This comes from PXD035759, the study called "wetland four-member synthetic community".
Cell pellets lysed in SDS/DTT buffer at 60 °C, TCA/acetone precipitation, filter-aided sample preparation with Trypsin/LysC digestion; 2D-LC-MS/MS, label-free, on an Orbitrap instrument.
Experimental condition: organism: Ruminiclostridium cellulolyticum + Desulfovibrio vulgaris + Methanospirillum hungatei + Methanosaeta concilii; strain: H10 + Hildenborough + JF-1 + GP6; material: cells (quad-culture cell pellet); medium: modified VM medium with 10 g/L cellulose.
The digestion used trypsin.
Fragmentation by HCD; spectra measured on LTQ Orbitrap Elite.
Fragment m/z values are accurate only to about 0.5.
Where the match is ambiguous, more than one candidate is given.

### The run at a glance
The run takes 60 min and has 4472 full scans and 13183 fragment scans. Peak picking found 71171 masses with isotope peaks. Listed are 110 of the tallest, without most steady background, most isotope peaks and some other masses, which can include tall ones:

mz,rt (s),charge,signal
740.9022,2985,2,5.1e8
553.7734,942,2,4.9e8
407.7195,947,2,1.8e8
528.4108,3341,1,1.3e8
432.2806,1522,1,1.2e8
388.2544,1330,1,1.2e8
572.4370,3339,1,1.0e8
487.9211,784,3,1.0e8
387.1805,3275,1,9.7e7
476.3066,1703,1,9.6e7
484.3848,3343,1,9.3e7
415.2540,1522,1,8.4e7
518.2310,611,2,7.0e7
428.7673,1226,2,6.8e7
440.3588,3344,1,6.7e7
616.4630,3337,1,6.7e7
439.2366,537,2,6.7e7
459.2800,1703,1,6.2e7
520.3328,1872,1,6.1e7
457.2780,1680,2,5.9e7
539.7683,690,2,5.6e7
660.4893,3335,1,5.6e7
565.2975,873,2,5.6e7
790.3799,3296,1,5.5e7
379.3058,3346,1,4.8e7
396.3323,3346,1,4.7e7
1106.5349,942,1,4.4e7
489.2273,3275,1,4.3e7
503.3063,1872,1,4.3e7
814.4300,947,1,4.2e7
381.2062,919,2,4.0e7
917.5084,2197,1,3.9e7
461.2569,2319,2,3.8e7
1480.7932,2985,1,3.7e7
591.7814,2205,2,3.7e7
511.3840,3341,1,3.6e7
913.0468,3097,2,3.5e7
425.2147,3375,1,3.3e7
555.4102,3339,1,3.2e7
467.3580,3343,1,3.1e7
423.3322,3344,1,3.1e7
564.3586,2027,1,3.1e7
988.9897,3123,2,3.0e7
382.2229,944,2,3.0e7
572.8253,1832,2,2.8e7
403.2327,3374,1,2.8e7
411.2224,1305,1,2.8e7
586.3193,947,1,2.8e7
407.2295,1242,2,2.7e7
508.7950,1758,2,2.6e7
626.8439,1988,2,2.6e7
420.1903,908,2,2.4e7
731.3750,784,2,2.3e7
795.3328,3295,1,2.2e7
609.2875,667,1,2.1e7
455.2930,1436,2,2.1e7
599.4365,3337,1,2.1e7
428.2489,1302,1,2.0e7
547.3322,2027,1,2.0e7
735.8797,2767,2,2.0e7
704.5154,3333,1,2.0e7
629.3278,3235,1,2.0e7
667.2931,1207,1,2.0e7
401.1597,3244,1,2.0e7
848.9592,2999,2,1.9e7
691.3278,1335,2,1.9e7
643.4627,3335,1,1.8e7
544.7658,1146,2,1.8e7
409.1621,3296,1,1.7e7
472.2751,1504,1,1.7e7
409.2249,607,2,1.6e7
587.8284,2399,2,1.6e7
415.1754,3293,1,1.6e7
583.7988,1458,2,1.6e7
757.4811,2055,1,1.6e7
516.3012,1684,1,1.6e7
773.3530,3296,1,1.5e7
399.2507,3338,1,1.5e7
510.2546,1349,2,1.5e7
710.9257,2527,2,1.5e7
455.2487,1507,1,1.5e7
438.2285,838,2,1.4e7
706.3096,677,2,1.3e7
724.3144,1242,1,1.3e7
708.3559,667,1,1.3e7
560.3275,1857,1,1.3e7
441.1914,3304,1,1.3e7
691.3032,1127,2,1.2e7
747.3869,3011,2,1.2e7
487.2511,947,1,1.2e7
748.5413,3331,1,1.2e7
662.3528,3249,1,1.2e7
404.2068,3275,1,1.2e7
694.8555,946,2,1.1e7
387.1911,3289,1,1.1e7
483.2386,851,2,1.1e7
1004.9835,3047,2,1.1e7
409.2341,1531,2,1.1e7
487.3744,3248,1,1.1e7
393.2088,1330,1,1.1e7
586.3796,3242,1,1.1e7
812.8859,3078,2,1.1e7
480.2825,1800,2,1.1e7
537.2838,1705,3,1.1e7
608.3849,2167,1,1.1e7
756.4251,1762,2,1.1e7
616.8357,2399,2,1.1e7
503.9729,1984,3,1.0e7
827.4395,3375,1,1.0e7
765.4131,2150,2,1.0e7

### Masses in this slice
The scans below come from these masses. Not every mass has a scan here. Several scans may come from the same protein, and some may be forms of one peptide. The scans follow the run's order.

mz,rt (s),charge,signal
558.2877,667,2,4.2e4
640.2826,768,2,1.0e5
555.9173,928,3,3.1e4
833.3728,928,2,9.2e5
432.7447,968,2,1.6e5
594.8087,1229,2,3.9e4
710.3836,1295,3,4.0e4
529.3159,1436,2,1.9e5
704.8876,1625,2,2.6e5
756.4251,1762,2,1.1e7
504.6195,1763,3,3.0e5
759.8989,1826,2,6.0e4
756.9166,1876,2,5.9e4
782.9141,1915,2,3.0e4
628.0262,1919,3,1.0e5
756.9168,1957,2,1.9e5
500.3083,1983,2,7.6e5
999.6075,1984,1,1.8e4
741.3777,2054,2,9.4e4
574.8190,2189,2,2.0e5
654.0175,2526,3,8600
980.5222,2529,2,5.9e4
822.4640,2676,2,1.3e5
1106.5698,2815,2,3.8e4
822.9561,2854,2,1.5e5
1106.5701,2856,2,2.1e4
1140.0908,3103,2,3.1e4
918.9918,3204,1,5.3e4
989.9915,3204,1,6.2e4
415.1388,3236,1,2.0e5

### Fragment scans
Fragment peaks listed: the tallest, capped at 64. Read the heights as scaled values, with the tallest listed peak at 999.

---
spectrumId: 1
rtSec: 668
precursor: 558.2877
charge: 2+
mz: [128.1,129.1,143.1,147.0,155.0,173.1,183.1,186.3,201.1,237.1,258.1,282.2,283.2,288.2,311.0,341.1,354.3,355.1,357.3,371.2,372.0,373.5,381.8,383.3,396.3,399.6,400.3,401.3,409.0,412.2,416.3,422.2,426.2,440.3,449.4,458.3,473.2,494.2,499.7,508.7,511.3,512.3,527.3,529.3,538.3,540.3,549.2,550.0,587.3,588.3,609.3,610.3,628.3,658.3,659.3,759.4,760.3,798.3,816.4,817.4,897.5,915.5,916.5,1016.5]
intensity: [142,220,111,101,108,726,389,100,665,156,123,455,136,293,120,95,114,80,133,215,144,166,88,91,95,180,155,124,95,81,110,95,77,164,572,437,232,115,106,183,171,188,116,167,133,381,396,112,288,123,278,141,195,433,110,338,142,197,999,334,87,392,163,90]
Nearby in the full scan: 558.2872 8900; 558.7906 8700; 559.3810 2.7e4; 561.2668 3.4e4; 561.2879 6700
Marked peaks: y3 +PGD (288.2), y4 +K (416.3), y5 +G (473.2), y6 +N (587.3), y7 +A (658.3), y8 +T (759.4), y9 +G (816.4), y10 +V (915.5), y11 +T (1016.5), b2 +VT (201.1), b4 +VG (357.3), b6 +TA (529.3), b2-H2O (183.1), b3-H2O (282.2), b5-H2O (440.3), b6-H2O (511.3), a2 (173.1), b5 or y10++ (458.3), a10 or y10-H2O (897.5), precursor-H2O++ (549.2), y6 M+1 (588.3), y7 M+1 (659.3), y8 M+1 (760.3), y9 M+1 (817.4), y10 M+1 (916.5)
ID: VTVGTANGKPGD, 99%
Source protein: Cellulosome anchoring protein cohesin region (Ccel_0728, B8I7V0)

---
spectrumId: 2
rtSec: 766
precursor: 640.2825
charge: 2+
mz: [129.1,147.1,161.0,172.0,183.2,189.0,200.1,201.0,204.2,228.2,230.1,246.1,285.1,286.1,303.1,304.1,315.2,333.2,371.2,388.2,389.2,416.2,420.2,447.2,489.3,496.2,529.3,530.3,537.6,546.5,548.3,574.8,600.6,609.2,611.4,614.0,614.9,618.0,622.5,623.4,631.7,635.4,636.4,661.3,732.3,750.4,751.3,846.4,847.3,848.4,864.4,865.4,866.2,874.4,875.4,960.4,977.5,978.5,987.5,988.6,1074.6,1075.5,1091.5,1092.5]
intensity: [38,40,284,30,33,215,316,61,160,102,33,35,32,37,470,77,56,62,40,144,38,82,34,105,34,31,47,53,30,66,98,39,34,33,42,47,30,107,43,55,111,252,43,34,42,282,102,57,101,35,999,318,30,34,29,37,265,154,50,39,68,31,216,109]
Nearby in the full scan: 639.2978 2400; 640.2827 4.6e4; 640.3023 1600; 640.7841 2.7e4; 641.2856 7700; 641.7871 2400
Marked peaks: y1 +K (147.1), y2 +G (204.2), y3 +E (333.2), y4 +N (447.2), y5 +T (548.3), y6 +S (635.4), y7 +D (750.4), y8 +N (864.4), y9 +I (977.5), y9++ (489.3), y10 +N (1091.5), y10++ (546.5), b2 +GM (189.0), b3 +N (303.1), b4 +I (416.2), y1-H2O (129.1), y3-H2O (315.2), y8-H2O (846.4), y8-NH3 (847.3), y9-NH3 (960.4), b3-H2O (285.1), b3-NH3 (286.1), a2 (161.0), a4 (388.2), y6 M+1 (636.4), y7 M+1 (751.3), y8-NH3 M+1 (848.4), y8 M+1 (865.4), y9 M+1 (978.5), y10 M+1 (1092.5)
ID: GMNINDSTNEGK, 99%
Source protein: Uncharacterized protein (Ccel_1921, B8I3C6)

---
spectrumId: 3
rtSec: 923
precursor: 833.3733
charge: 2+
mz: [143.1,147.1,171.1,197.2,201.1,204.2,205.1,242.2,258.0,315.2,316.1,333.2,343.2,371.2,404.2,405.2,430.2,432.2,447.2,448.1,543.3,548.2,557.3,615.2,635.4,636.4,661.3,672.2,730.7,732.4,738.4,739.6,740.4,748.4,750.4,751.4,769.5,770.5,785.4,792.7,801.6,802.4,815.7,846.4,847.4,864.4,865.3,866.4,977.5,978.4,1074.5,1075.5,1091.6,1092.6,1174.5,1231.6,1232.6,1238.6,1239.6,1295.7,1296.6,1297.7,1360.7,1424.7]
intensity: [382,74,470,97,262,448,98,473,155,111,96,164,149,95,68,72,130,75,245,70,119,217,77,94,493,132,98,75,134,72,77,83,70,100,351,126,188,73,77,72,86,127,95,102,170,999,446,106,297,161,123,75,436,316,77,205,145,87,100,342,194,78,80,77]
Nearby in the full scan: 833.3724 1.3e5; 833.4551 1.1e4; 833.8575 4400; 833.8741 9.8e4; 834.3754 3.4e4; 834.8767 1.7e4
Compared with scan 2, the neutral mass is about 386.18 Da heavier. Shared peaks include scan 2's y3, y4, y5, y6, y7, y8, y9 and y10. Moved by the same mass: scan 2's b4 to 802.4 (b8 here).
Marked peaks: y1 +K (147.1), y2 +G (204.2), y3 +E (333.2), y4 +N (447.2), y5 +T (548.2), y6 +S (635.4), y7 +D (750.4), y8 +N (864.4), y9 +I (977.5), y10 +N (1091.6), y11 +M[+15.9949] (1238.6), y12 +G (1295.7), y13 +E (1424.7), y14++ +A (748.4), b2 +GL (171.1), b3 +A (242.2), b4 +E (371.2), b8 (802.4), y3-H2O (315.2), y4-NH3 (430.2), y7-H2O (732.4), y8-H2O (846.4), y8-NH3 (847.4), y10-NH3 (1074.5), y14-H2O++ (739.6), b6-H2O (557.3), b7-NH3 (672.2), b8-NH3 (785.4), a2 (143.1), a4 (343.2), a7 (661.3), y4 M+1 (448.1), y6 M+1 (636.4), y7 M+1 (751.4), y8 M+1 (865.3), y9 M+1 (978.4), y10-NH3 M+1 (1075.5), y10 M+1 (1092.6), y12 M+1 (1296.6)
ID: GLAEGM[+15.9949]NINDSTNEGK, 99%
Source protein: Uncharacterized protein (Ccel_1921, B8I3C6)

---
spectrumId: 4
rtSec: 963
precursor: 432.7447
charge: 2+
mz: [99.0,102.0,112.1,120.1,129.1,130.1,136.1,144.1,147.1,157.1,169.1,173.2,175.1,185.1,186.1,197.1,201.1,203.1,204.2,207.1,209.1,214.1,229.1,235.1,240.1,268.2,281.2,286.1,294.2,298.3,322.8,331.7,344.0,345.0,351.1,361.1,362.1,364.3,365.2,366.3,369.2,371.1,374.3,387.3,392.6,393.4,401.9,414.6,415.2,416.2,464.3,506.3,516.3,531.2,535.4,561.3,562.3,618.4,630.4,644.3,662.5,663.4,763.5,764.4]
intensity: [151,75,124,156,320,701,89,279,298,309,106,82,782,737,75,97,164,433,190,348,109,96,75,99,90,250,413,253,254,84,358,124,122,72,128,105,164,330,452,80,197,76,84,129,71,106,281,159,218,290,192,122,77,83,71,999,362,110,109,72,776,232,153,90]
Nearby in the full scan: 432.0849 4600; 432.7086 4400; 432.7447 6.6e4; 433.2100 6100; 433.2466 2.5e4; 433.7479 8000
Marked peaks: y1 +K (147.1), y2 +F (294.2), y3 +A (365.2), y4 +V (464.3), y5 +P (561.3), y5++ (281.2), y6 +T (662.5), y6++ (331.7), y7 +T (763.5), b2 +TT (203.1), y1-H2O (129.1), y1-NH3 (130.1), y6-H2O (644.3), b2-H2O (185.1), b3-H2O (286.1), a2 (175.1), imm F (120.1), y3 M+1 (366.3), y5 M+1 (562.3), y6 M+1 (663.4), y7 M+1 (764.4)
ID: TTTPVAFK, 99%
Source protein: Cellulosome anchoring protein cohesin region (Ccel_0728, B8I7V0)

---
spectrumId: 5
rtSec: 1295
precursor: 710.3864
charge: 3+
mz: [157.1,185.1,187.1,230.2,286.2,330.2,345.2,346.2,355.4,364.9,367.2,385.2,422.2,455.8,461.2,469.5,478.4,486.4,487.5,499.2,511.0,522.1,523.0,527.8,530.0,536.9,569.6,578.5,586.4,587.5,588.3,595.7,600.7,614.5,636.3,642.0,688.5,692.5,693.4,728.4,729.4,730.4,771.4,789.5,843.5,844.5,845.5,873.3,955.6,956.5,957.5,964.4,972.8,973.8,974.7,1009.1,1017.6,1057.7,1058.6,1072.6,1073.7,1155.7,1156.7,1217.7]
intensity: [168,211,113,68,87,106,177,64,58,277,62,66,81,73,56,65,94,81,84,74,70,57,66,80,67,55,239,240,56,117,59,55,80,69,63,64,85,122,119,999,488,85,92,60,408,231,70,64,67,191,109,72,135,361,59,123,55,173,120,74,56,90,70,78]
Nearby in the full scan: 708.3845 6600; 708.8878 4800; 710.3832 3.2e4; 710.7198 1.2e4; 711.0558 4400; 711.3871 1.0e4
Marked peaks: y3 +PTK (345.2), y7 (728.4), y7++ (364.9), y8 +D (843.5), y8++ (422.2), y9 +I (956.5), y10 +T (1057.7), b2 +IA (185.1), b3 +T (286.2), b4 +V (385.2), b5 +T (486.4), b6 +K (614.5), b10++ (487.5), b11 +V (1072.6), b11++ (536.9), b12++ +T (587.5), y2-H2O (230.2), y13-H2O++ (642.0), b4-H2O (367.2), b10-H2O (955.6), b10-H2O++ (478.4), b11-H2O++ (527.8), b12-H2O (1155.7), b12-H2O++ (578.5), b14-H2O++ (692.5), a2 (157.1), a6 (586.4), y7 M+1 (729.4), y8 M+1 (844.5), y9 M+1 (957.5), y10 M+1 (1058.6), b11 M+1 (1073.7)
ID: IATVTKTNGSVTIDPGTQPTK, 99%
Source protein: Cellulosome anchoring protein cohesin region (Ccel_0728, B8I7V0)

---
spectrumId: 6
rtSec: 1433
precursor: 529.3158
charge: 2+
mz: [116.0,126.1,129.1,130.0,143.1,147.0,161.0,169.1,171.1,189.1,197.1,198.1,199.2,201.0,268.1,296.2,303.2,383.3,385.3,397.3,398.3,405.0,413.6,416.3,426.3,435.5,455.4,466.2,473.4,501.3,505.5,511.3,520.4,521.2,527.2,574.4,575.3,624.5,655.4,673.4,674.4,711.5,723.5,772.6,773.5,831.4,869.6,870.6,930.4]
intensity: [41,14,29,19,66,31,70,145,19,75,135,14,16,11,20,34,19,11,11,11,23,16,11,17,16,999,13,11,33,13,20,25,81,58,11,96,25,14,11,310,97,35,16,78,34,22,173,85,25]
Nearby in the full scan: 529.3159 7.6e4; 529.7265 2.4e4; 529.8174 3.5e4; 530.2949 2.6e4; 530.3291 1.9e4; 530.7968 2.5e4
Marked peaks: y1 +K (147.0), y3 +GV (303.2), y5 +GL (473.4), y6 +T (574.4), y7 +V (673.4), y8 +V (772.6), y9 +P (869.6), y9++ (435.5), b2 +ST (189.1), y1-H2O (129.1), y4-H2O (398.3), a2 (161.0), precursor-H2O++ (520.4), y6 M+1 (575.3), y7 M+1 (674.4), y8 M+1 (773.5), y9 M+1 (870.6)
ID: STPVVTGLGVK, 99%
Source protein: Cellulosome anchoring protein cohesin region (Ccel_0728, B8I7V0)

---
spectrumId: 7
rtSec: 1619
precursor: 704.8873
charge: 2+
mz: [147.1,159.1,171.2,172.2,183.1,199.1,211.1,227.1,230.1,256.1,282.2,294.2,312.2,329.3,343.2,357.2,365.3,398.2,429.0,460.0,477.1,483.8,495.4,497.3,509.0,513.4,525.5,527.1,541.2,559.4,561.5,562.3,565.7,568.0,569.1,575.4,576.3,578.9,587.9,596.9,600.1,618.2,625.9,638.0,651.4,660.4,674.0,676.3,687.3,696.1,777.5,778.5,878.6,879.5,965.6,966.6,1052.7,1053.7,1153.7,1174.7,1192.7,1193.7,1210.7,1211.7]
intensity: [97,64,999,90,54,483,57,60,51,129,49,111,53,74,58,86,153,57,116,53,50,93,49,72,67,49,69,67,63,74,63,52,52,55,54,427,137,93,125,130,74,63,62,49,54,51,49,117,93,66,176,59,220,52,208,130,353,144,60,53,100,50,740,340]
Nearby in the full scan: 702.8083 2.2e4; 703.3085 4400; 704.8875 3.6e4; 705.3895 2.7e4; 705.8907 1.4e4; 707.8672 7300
Marked peaks: y1 +K (147.1), y2 +F (294.2), y3 +A (365.3), y5 +PI (575.4), y6 +T (676.3), y7 +T (777.5), y8 +T (878.6), y9 +S (965.6), y10 +S (1052.7), y11 +T (1153.7), y12 +G (1210.7), b2 +VV (199.1), b3 +G (256.1), b4 +T (357.2), y12-H2O (1192.7), y12-H2O++ (596.9), b6-H2O (513.4), a2 (171.2), a4 (329.3), y5 M+1 (576.3), y7 M+1 (778.5), y8 M+1 (879.5), y9 M+1 (966.6), y10 M+1 (1053.7), y12 M+1 (1211.7)
ID: VVGTSSTTTPIAFK, 99%
Source protein: Cellulosome anchoring protein cohesin region (Ccel_0728, B8I7V0)

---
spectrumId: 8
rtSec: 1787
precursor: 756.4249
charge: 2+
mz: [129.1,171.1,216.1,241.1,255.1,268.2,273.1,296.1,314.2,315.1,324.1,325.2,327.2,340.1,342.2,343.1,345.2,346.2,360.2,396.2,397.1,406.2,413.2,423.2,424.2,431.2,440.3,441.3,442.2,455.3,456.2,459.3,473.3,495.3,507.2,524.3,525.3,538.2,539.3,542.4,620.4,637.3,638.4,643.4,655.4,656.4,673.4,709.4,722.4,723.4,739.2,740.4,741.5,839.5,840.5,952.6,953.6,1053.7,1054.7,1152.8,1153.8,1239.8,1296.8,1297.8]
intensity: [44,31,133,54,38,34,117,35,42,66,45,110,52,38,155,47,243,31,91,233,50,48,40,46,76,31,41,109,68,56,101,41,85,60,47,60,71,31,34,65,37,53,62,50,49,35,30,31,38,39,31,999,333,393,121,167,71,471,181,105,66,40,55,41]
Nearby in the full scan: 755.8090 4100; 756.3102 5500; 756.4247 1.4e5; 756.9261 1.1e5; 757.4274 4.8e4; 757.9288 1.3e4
Marked peaks: y3 +PTK (345.2), y4 +Q (473.3), y6 +GI (643.4), y7 +P (740.4), y8 +V (839.5), y9 +I (952.6), y10 +T (1053.7), y11 +V (1152.8), y12 +S (1239.8), y12++ (620.4), y13 +G (1296.8), b2 +TN (216.1), b3 +G (273.1), b4 +S (360.2), b5 +V (459.3), b7 +TI (673.4), y1-H2O (129.1), y3-H2O (327.2), y4-H2O (455.3), y4-NH3 (456.2), y7-H2O (722.4), y7-NH3 (723.4), b3-H2O (255.1), b4-H2O (342.2), b5-H2O (441.3), b6-H2O (542.4), b7-H2O (655.4), a5 (431.2), y7 M+1 (741.5), y8 M+1 (840.5), y9 M+1 (953.6), y10 M+1 (1054.7), y11 M+1 (1153.8), y13 M+1 (1297.8)
ID: TNGSVTIVPGIQPTK, 99%
Source protein: Cellulosome anchoring protein cohesin region (Ccel_0728, B8I7V0)

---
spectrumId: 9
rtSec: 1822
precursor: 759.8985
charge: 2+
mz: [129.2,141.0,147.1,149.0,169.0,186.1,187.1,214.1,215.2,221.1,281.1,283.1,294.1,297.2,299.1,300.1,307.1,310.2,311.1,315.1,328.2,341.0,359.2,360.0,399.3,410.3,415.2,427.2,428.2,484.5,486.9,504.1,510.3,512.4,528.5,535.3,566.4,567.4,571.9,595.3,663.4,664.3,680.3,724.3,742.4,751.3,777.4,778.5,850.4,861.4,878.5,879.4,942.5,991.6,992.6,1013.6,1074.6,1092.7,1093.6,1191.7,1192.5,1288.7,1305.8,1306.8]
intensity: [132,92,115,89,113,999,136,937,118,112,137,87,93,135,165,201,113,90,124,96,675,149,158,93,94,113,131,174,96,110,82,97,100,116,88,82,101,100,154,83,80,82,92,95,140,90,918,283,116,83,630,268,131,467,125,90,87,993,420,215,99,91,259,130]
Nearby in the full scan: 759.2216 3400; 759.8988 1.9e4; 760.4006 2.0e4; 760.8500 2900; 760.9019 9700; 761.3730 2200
Marked peaks: y1 +K (147.1), y2 +F (294.1), y5 +GNT (566.4), y6 +N (680.3), y7 +P (777.4), y8 +T (878.5), y9 +L (991.6), y10 +T (1092.7), y11 +V (1191.7), y12 +N (1305.8), b2 +NV (214.1), b3 +N (328.2), b4 +V (427.2), b7 +TLT (742.4), y1-H2O (129.2), y6-NH3 (663.4), y8-NH3 (861.4), y10-H2O (1074.6), y12-NH3 (1288.7), b3-H2O (310.2), b3-NH3 (311.1), b4-NH3 (410.3), b5-H2O (510.3), a2 (186.1), a3 (300.1), a4 (399.3), y7 M+1 (778.5), y8 M+1 (879.4), y9 M+1 (992.6), y10 M+1 (1093.6), y11 M+1 (1192.5), y12 M+1 (1306.8)
ID: NVNVTLTPNGNTFK, 99%
Source protein: Cellulosome anchoring protein cohesin region (Ccel_0728, B8I7V0)

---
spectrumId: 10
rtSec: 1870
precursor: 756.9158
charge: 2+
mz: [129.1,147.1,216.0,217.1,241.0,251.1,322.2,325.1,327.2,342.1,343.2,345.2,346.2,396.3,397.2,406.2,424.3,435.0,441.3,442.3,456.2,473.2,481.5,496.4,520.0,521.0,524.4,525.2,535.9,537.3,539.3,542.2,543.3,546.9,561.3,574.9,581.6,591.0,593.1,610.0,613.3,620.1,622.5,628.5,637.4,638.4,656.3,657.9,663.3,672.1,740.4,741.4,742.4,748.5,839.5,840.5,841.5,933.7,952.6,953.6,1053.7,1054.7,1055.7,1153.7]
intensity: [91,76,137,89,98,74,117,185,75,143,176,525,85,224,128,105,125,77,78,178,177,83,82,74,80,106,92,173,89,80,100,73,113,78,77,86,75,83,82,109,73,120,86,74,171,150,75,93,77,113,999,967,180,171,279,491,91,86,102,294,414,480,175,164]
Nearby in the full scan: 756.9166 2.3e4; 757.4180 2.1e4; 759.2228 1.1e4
Relative to scan 8, this peptide measures about 0.98 Da heavier. Recurring here: scan 8's y3, y4, y7, y8, y9 and y10.
Marked peaks: y1 +K (147.1), y3 +PT (345.2), y4 +Q (473.2), y7 +PGI (740.4), y8 +V (839.5), y9 +I (952.6), y10 +T (1053.7), b6 (561.3), y1-H2O (129.1), y3-H2O (327.2), y4-NH3 (456.2), b4-H2O (343.2), b5-H2O (442.3), b6-H2O (543.3), b7-H2O (656.3)
ID: TN[+0.9840]GSVTIVPGIQPTK, 65%; else TNGSVTIVPGIQ[+0.9840]PTK, 15%
The peaks do not settle the modification site.
Source protein: Cellulosome anchoring protein cohesin region (Ccel_0728, B8I7V0), if the peptide is right

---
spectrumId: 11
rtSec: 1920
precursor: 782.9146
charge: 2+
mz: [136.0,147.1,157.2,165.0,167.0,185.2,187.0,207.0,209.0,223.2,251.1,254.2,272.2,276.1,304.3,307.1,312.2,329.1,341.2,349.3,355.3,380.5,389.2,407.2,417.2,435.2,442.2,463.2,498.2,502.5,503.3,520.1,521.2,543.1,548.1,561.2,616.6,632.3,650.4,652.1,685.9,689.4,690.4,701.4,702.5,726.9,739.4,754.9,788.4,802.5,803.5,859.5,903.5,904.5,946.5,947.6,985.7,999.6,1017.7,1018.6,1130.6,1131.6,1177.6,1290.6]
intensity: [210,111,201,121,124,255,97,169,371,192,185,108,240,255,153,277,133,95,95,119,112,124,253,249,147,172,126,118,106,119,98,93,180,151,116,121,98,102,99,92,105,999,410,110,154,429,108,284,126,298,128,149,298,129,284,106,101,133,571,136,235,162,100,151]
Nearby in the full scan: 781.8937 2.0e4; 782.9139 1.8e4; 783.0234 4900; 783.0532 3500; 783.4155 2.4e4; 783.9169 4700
Marked peaks: y1 +K (147.1), y3 +TT (349.3), y4 +N (463.2), y6 +PE (689.4), y7 +L (802.5), y8 +T (903.5), y9 +N (1017.7), y10 +L (1130.6), b2 +LA (185.2), b3 +S (272.2), b4 +Y (435.2), y9-H2O (999.6), b3-H2O (254.2), b4-H2O (417.2), b8-NH3 (859.5), a2 (157.2), a4 (407.2), imm Y (136.0), y6 M+1 (690.4), y7 M+1 (803.5), y8 M+1 (904.5), y9 M+1 (1018.6), y10 M+1 (1131.6)
ID: LASYLNTLPENTTK, 99%
Source protein: Cellulosome anchoring protein cohesin region (Ccel_0728, B8I7V0)

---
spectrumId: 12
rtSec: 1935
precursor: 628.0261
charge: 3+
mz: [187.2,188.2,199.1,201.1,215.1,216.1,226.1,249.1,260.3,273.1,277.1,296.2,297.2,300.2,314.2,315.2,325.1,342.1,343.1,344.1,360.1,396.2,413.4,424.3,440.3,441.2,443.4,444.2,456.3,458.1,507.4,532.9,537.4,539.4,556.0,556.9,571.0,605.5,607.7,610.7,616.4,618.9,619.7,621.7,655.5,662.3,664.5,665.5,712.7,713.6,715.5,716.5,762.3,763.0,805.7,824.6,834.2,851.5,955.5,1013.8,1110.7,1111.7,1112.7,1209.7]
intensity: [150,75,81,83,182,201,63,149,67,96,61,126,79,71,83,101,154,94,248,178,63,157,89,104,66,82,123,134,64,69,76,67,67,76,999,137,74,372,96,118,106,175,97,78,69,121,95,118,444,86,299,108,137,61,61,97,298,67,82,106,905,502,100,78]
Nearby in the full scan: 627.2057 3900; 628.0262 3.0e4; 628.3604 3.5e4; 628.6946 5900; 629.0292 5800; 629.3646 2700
Relative to scan 8, the neutral mass is about 370.22 Da heavier. The peaks in common include that scan's b2, b3 and b4. Moved by the same mass, divided by the ion's charge: scan 8's y3 to 715.5 (y6 here), y6 to 1013.8 (y9 here), y7 to 1110.7 (y10 here), y8 to 1209.7 (y11 here), y12++ to 805.7 (y15++ here).
Marked peaks: y2 +LK (260.3), y6 (715.5), y9 +GIQ (1013.8), y9++ (507.4), y10 +P (1110.7), y10++ (556.0), y11 +V (1209.7), y11++ (605.5), y12++ +I (662.3), y13++ +T (712.7), y14++ +V (762.3), y15++ +S (805.7), y15+++ (537.4), y16++ +G (834.2), b2 +TN (216.1), b3 +G (273.1), b4 +S (360.1), b2-NH3 (199.1), b4-H2O (342.1), b4-NH3 (343.1), b7-H2O (655.5), b9-H2O (851.5), y6 M+1 (716.5), y10 M+1 (1111.7)
ID: TNGSVTIVPGIQPTKELK, 99%
Source protein: Cellulosome anchoring protein cohesin region (Ccel_0728, B8I7V0)

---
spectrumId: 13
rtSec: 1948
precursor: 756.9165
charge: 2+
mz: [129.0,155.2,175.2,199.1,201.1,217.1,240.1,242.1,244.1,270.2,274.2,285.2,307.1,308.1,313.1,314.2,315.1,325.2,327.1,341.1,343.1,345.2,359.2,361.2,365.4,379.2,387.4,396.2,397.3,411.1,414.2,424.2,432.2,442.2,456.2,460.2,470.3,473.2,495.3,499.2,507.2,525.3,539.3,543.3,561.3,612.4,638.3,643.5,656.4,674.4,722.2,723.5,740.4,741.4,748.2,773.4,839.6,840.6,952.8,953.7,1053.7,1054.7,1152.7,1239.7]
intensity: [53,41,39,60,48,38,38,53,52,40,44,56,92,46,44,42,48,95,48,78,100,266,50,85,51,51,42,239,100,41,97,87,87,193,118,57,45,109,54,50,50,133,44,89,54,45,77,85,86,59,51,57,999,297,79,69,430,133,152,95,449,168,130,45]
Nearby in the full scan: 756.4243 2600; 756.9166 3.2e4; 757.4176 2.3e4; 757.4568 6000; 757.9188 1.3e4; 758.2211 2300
Relative to scan 8, the neutral mass is about 0.98 Da heavier. Recurring here: scan 8's y4, y6, y7, y8, y9, y10, y11 and y12.
Marked peaks: y3 +PTK (345.2), y4 +Q (473.2), y6 +GI (643.5), y7 +P (740.4), y8 +V (839.6), y9 +I (952.8), y10 +T (1053.7), y11 +V (1152.7), y12 +S (1239.7), b2 +TN[+0.9840] (217.1), b3 +G (274.2), b4 +S (361.2), b5 +V (460.2), b6 +T (561.3), b7 +I (674.4), b8 +V (773.4), y4-NH3 (456.2), y7-NH3 (723.5), b2-H2O (199.1), b4-H2O (343.1), b5-H2O (442.2), b6-H2O (543.3), b7-H2O (656.4), a5 (432.2), precursor-H2O++ (748.2), y7 M+1 (741.4), y8 M+1 (840.6), y9 M+1 (953.7), y10 M+1 (1054.7)
ID: TN[+0.9840]GSVTIVPGIQPTK, 98%
Source protein: Cellulosome anchoring protein cohesin region (Ccel_0728, B8I7V0)

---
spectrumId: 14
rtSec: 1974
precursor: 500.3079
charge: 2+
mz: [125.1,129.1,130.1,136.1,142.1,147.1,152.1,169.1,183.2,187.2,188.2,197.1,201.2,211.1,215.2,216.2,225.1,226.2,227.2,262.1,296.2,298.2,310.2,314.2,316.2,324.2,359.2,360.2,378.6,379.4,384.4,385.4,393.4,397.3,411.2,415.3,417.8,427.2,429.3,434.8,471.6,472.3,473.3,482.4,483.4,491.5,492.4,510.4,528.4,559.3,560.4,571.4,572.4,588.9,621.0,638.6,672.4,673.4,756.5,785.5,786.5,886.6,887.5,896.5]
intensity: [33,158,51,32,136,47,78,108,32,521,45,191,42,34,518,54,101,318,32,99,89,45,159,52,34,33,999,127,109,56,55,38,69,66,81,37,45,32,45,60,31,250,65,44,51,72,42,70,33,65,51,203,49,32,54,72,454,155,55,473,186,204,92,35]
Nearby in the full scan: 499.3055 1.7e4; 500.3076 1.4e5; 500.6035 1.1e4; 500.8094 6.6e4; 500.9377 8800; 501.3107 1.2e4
Marked peaks: y2 +KD (262.1), y3 +P (359.2), y4 +L (472.3), y5 +V (571.4), y6 +T (672.4), y7 +I (785.5), y7++ (393.4), y8 +T (886.6), b2 +LT (215.2), b4 +IT (429.3), b5 +V (528.4), b2-H2O (197.1), b3-H2O (310.2), b4-H2O (411.2), b5-H2O (510.4), a2 (187.2), y3 M+1 (360.2), y4 M+1 (473.3), y5 M+1 (572.4), y6 M+1 (673.4), y7 M+1 (786.5), y8 M+1 (887.5)
ID: LTITVLPKD, 99%
Source protein: Cellulosome anchoring protein cohesin region (Ccel_0728, B8I7V0)

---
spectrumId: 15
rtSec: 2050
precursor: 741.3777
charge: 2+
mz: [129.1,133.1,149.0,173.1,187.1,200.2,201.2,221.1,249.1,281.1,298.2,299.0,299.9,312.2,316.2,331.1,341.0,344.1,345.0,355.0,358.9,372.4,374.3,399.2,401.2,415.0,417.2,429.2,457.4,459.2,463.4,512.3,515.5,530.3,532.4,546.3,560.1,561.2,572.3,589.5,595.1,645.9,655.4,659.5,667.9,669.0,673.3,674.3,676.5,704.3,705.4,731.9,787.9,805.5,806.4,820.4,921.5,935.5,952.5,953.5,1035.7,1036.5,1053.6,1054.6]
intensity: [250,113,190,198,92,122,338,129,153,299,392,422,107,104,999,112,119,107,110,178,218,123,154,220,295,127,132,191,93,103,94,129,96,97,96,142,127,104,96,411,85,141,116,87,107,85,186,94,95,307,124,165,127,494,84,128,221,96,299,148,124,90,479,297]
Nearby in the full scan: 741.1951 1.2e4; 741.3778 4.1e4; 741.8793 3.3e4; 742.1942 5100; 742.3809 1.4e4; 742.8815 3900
Marked peaks: y1 +N (133.1), y3 +KL (374.3), y5 +SA (532.4), y6 +G (589.5), y7 +N[+0.9840] (704.3), y8 +T (805.5), y9 +F (952.5), y10 +T (1053.6), b2 +IS (201.2), b3 +D (316.2), b4 +I (429.2), b5 +T (530.3), y9-NH3 (935.5), b3-H2O (298.2), b5-H2O (512.3), b6-H2O (659.5), a2 (173.1), a4 (401.2), y7 M+1 (705.4), y8 M+1 (806.4), y9 M+1 (953.5), y10 M+1 (1054.6)
ID: ISDITFTN[+0.9840]GSAKLN, 99%
Source protein: Cellulosome anchoring protein cohesin region (Ccel_0728, B8I7V0)

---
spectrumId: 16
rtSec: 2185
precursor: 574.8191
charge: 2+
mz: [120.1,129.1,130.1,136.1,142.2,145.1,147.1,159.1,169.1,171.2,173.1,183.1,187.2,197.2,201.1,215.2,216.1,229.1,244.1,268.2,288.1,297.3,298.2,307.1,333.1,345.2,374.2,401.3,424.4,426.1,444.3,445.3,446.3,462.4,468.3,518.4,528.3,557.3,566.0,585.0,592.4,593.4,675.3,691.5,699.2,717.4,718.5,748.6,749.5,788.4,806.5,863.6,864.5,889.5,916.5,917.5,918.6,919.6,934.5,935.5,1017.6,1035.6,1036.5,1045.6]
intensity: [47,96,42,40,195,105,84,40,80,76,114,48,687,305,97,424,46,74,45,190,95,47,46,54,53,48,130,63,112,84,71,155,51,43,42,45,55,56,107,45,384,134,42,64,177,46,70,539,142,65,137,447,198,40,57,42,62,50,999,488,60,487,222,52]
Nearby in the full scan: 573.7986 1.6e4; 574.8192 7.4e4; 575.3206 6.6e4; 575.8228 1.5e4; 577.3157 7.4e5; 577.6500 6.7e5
Marked peaks: y1 +K (147.1), y3 +NI (374.2), y4 +A (445.3), y5 +F (592.4), y6 +V (691.5), y7 +G (748.6), y8 +D (863.6), y9 +A (934.5), y10 +T (1035.6), y10++ (518.4), b2 +IT (215.2), b4 +AD (401.3), b6 +GV (557.3), b9 +FAN (889.5), y1-H2O (129.1), y9-H2O (916.5), y10-H2O (1017.6), b2-H2O (197.2), b3-H2O (268.2), a2 (187.2), precursor-H2O++ (566.0), imm F (120.1), y4 M+1 (446.3), y5 M+1 (593.4), y7 M+1 (749.5), y8 M+1 (864.5), y9 M+1 (935.5), y10 M+1 (1036.5)
ID: ITADGVFANIK, 99%
Source protein: Cellulosome anchoring protein cohesin region (Ccel_0728, B8I7V0)

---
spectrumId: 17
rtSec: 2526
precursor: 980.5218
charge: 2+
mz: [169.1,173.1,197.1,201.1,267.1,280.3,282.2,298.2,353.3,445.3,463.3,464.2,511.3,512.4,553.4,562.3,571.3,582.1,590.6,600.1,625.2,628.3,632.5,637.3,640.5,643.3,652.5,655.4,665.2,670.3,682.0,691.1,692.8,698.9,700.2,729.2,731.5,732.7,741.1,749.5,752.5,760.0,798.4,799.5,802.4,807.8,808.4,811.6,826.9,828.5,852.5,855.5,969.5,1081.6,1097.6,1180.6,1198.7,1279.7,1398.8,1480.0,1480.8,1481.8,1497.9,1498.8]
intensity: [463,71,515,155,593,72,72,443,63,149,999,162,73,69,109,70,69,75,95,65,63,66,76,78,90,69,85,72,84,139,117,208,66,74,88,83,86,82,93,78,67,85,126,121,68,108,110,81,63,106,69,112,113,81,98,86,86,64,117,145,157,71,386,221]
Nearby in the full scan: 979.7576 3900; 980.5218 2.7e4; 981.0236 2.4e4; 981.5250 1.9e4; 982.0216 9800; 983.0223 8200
Marked peaks: y2 +TF (267.1), y4 +PV (463.3), y5 +V (562.3), y16++ (802.4), b2 +VT (201.1), b7 (643.3), b9 +GK (828.5), b12 +PGD (1097.6), b13 +T (1198.7), b15 +VT (1398.8), b16 +V (1497.9), b16++ (749.5), y4-H2O (445.3), b3-H2O (282.2), b6-H2O (511.3), b7-H2O (625.2), b9-NH3 (811.6), b13-H2O (1180.6), b14-H2O (1279.7), b16-NH3 (1480.8), a2 (173.1), y4 M+1 (464.2), b16-NH3 M+1 (1481.8), b16 M+1 (1498.8)
ID: VTVGTANGKPGDTVTVPVTF, 99%
Source protein: Cellulosome anchoring protein cohesin region (Ccel_0728, B8I7V0)

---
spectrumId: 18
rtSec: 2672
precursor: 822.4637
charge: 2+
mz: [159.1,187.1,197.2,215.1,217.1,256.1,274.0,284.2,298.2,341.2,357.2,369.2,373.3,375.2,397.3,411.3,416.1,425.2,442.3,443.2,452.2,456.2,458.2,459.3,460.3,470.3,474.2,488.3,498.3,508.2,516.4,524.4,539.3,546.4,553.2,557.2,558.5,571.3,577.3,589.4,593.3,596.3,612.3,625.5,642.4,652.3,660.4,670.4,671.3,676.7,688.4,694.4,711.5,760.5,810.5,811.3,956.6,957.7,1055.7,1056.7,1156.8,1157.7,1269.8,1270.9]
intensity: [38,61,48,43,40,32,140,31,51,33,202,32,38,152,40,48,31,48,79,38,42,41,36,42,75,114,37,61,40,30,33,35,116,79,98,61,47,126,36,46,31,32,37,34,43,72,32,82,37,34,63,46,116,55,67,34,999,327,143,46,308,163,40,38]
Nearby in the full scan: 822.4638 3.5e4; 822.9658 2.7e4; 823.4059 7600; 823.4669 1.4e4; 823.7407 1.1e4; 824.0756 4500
Marked peaks: y4 (459.3), y5 +S (546.4), y7 +TL (760.5), y9 +PV (956.6), y10 +V (1055.7), y11 +T (1156.8), y12 +I (1269.8), b2 +TG (159.1), b3 +D (274.0), b4 +T (375.2), b5 +I (488.3), b6 +T (589.4), b7 +V (688.4), y4-NH3 (442.3), y6-NH3 (642.4), b3-H2O (256.1), b4-H2O (357.2), b5-H2O (470.3), b6-H2O (571.3), b7-H2O (670.4), a5 (460.3), a7 (660.4), y9 M+1 (957.7), y10 M+1 (1056.7), y11 M+1 (1157.7), y12 M+1 (1270.9)
ID: TGDTITVPVTLSNVVK, 99%
Source protein: Cellulosome anchoring protein cohesin region (Ccel_0728, B8I7V0)

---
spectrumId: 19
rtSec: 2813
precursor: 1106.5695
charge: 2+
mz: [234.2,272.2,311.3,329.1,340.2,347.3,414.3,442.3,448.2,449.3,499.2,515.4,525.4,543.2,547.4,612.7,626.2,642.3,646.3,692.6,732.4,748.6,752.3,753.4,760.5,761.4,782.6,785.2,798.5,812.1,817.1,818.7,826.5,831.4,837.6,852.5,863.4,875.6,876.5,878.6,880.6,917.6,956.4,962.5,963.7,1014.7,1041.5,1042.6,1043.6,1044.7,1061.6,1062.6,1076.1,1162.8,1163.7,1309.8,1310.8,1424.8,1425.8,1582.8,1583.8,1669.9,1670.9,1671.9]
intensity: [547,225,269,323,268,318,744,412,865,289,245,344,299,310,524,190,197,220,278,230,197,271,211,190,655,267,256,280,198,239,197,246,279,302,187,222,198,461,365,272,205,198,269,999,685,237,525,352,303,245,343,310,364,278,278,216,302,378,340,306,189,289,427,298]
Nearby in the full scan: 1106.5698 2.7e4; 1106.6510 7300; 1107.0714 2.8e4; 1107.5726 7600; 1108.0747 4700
Marked peaks: y2 +SK (234.2), y3 +I (347.3), y4 +T (448.2), y5 +V (547.4), y7 +NV (760.5), y8 +N[+0.9840] (875.6), y9 +S (962.5), y10 +V (1061.6), y11 +T (1162.8), y12 +F (1309.8), y13 +D (1424.8), y15 +GT (1582.8), y16 +S (1669.9), b3 +GIT (272.2), b4 +G (329.1), b5 +L (442.3), b6 +T (543.2), y16-H2O++ (826.5), b4-H2O (311.3), b6-H2O (525.4), a5 (414.3), a6 (515.4), y6 or y12-H2O++ (646.3), y4 M+1 (449.3), y7 M+1 (761.4), y9 M+1 (963.7), y13 M+1 (1425.8), y15 M+1 (1583.8)
ID: GITGLTSGTDFTVSN[+0.9840]NVVTISK, 65%; else GITGLTSGTDFTVSNN[+0.9840]VVTISK, 30%
The peaks do not settle the modification site.
Source protein: Cellulosome anchoring protein cohesin region (Ccel_0728, B8I7V0)

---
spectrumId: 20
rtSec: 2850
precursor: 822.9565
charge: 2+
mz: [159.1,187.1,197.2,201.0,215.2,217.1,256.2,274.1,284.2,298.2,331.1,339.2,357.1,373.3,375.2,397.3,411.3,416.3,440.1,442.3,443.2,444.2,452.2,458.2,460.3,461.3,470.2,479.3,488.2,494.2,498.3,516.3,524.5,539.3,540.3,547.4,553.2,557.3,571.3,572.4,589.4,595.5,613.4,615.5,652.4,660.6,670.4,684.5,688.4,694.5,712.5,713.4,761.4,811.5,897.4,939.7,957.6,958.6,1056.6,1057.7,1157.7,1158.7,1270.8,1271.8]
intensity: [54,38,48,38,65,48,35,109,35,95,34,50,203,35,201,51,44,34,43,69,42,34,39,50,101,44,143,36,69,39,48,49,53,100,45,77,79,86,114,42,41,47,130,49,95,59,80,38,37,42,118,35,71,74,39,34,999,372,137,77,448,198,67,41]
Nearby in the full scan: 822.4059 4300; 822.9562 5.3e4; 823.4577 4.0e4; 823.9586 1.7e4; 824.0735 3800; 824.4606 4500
Relative to scan 18, the neutral mass is about 0.99 Da heavier. Recurring here: that scan's b2, b3, b4, b5, b6 and b7.
Marked peaks: y4 (460.3), y5 +S (547.4), y7 +TL (761.4), y9 +PV (957.6), y9++ (479.3), y10 +V (1056.6), y11 +T (1157.7), y12 +I (1270.8), b2 +TG (159.1), b3 +D (274.1), b4 +T (375.2), b5 +I (488.2), b6 +T (589.4), b7 +V (688.4), y4-H2O (442.3), y9-H2O (939.7), b3-H2O (256.2), b4-H2O (357.1), b5-H2O (470.2), b6-H2O (571.3), b7-H2O (670.4), b6-H2O M+1 (572.4), y9 M+1 (958.6), y10 M+1 (1057.7), y11 M+1 (1158.7), y12 M+1 (1271.8)
ID: TGDTITVPVTLSN[+0.9840]VVK, 90%
Source protein: Cellulosome anchoring protein cohesin region (Ccel_0728, B8I7V0)

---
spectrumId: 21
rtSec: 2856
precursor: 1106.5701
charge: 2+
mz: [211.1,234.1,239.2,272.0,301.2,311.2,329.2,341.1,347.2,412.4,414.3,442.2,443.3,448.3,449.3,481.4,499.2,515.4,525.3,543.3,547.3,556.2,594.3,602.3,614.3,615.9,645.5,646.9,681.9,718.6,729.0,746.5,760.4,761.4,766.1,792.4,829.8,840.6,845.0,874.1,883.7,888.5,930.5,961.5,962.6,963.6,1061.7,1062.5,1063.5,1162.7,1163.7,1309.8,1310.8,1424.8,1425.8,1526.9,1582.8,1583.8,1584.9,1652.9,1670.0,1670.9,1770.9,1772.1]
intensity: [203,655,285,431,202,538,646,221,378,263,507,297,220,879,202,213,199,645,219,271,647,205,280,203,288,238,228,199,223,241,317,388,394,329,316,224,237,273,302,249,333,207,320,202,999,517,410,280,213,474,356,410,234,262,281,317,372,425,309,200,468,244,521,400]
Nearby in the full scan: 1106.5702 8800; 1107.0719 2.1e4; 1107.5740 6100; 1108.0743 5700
Marked peaks: y2 +SK (234.1), y3 +I (347.2), y4 +T (448.3), y5 +V (547.3), y7 +NV (760.4), y9 +SN[+0.9840] (962.6), y10 +V (1061.7), y11 +T (1162.7), y12 +F (1309.8), y13 +D (1424.8), y15 +GT (1582.8), y15++ (792.4), y16 +S (1670.0), y17 +T (1770.9), b3 +GIT (272.0), b4 +G (329.2), b5 +L (442.2), b6 +T (543.3), y16-NH3 (1652.9), b4-H2O (311.2), b6-H2O (525.3), a4 (301.2), a5 (414.3), a6 (515.4), a7 (602.3), y4 M+1 (449.3), y9 M+1 (963.6), y10 M+1 (1062.5), y11 M+1 (1163.7), y12 M+1 (1310.8), y13 M+1 (1425.8), y15 M+1 (1583.8), y16 M+1 (1670.9)
ID: GITGLTSGTDFTVSN[+0.9840]NVVTISK, 65%; else GITGLTSGTDFTVSNN[+0.9840]VVTISK, 30%
The peaks do not settle the modification site.
Source protein: Cellulosome anchoring protein cohesin region (Ccel_0728, B8I7V0)

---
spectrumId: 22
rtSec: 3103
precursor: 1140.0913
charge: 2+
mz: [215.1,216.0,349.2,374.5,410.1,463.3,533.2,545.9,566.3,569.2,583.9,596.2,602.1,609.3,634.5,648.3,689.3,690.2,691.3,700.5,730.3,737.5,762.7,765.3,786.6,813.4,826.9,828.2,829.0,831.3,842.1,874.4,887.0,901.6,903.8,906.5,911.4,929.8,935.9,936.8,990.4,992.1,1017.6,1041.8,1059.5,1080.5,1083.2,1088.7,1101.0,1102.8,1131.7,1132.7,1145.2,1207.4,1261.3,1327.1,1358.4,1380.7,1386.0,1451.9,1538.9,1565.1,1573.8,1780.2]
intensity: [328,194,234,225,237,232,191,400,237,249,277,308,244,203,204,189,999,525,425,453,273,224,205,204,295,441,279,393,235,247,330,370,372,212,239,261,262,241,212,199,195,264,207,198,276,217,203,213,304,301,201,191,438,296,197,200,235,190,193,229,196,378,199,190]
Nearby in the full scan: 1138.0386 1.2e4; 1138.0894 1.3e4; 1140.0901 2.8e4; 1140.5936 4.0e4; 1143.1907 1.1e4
Against scan 11, the neutral mass is about 714.35 Da heavier. Recurring here: scan 11's y3, y4, y6 and y9.
Marked peaks: y3 +TTK (349.2), y4 +N (463.3), y6 +PE (689.3), y9 +NTL (1017.6), y12 +SYL (1380.7), y13 +A (1451.9), y14 +L (1565.1), b6 (602.1), b8 +LL (828.2), b15-NH3 (1573.8), y6 M+1 (690.2)
ID: GTNEVTLLASYLNTLPENTTK, 99%
Source protein: Cellulosome anchoring protein cohesin region (Ccel_0728, B8I7V0)

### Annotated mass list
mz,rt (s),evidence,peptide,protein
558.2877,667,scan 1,VTVGTANGKPGD,Cellulosome anchoring protein cohesin region (B8I7V0)
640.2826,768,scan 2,GMNINDSTNEGK,Uncharacterized protein (B8I3C6)
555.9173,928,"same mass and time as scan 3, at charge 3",GLAEGM[+15.9949]NINDSTNEGK,Uncharacterized protein (B8I3C6)
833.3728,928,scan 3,GLAEGM[+15.9949]NINDSTNEGK,Uncharacterized protein (B8I3C6)
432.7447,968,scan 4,TTTPVAFK,Cellulosome anchoring protein cohesin region (B8I7V0)
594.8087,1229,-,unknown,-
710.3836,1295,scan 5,IATVTKTNGSVTIDPGTQPTK,Cellulosome anchoring protein cohesin region (B8I7V0)
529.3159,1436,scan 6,STPVVTGLGVK,Cellulosome anchoring protein cohesin region (B8I7V0)
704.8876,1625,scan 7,VVGTSSTTTPIAFK,Cellulosome anchoring protein cohesin region (B8I7V0)
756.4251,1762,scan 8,TNGSVTIVPGIQPTK,Cellulosome anchoring protein cohesin region (B8I7V0)
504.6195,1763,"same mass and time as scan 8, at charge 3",TNGSVTIVPGIQPTK,Cellulosome anchoring protein cohesin region (B8I7V0)
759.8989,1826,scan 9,NVNVTLTPNGNTFK,Cellulosome anchoring protein cohesin region (B8I7V0)
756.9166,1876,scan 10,TN[+0.9840]GSVTIVPGIQPTK (uncertain),"Cellulosome anchoring protein cohesin region (B8I7V0), if the peptide is right"
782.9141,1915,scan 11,LASYLNTLPENTTK,Cellulosome anchoring protein cohesin region (B8I7V0)
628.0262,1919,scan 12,TNGSVTIVPGIQPTKELK,Cellulosome anchoring protein cohesin region (B8I7V0)
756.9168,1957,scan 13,TN[+0.9840]GSVTIVPGIQPTK,Cellulosome anchoring protein cohesin region (B8I7V0)
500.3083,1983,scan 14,LTITVLPKD,Cellulosome anchoring protein cohesin region (B8I7V0)
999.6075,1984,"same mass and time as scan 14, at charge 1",LTITVLPKD,Cellulosome anchoring protein cohesin region (B8I7V0)
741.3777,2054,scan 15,ISDITFTN[+0.9840]GSAKLN,Cellulosome anchoring protein cohesin region (B8I7V0)
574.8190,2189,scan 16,ITADGVFANIK,Cellulosome anchoring protein cohesin region (B8I7V0)
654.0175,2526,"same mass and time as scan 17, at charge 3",VTVGTANGKPGDTVTVPVTF,Cellulosome anchoring protein cohesin region (B8I7V0)
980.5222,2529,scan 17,VTVGTANGKPGDTVTVPVTF,Cellulosome anchoring protein cohesin region (B8I7V0)
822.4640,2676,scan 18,TGDTITVPVTLSNVVK,Cellulosome anchoring protein cohesin region (B8I7V0)
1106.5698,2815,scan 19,GITGLTSGTDFTVSN[+0.9840]NVVTISK (site uncertain),Cellulosome anchoring protein cohesin region (B8I7V0)
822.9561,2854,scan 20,TGDTITVPVTLSN[+0.9840]VVK,Cellulosome anchoring protein cohesin region (B8I7V0)
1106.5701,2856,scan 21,GITGLTSGTDFTVSN[+0.9840]NVVTISK (site uncertain),Cellulosome anchoring protein cohesin region (B8I7V0)
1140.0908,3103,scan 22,GTNEVTLLASYLNTLPENTTK,Cellulosome anchoring protein cohesin region (B8I7V0)
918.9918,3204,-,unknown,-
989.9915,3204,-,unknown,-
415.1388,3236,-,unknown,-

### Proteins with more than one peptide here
- Scans 1, 4, 5, 6, 7, 8, 9, 11, 12, 13, 14, 15, 16, 17, 18, 19, 20, 21 and 22: 16 peptides of Cellulosome anchoring protein cohesin region (Ccel_0728, B8I7V0). These scans cover residues 239-259, 274-282, 290-309, 373-383, 560-580, 860-877, 1275-1282, 1333-1368, 1400-1410, 1418-1433, 1507-1520 and 1533-1546 of its 1546 residues. Scan 10 may belong here too.
- Scans 2 and 3: 2 peptides of Uncharacterized protein (Ccel_1921, B8I3C6). These scans cover residues 13-28 of its 134 residues.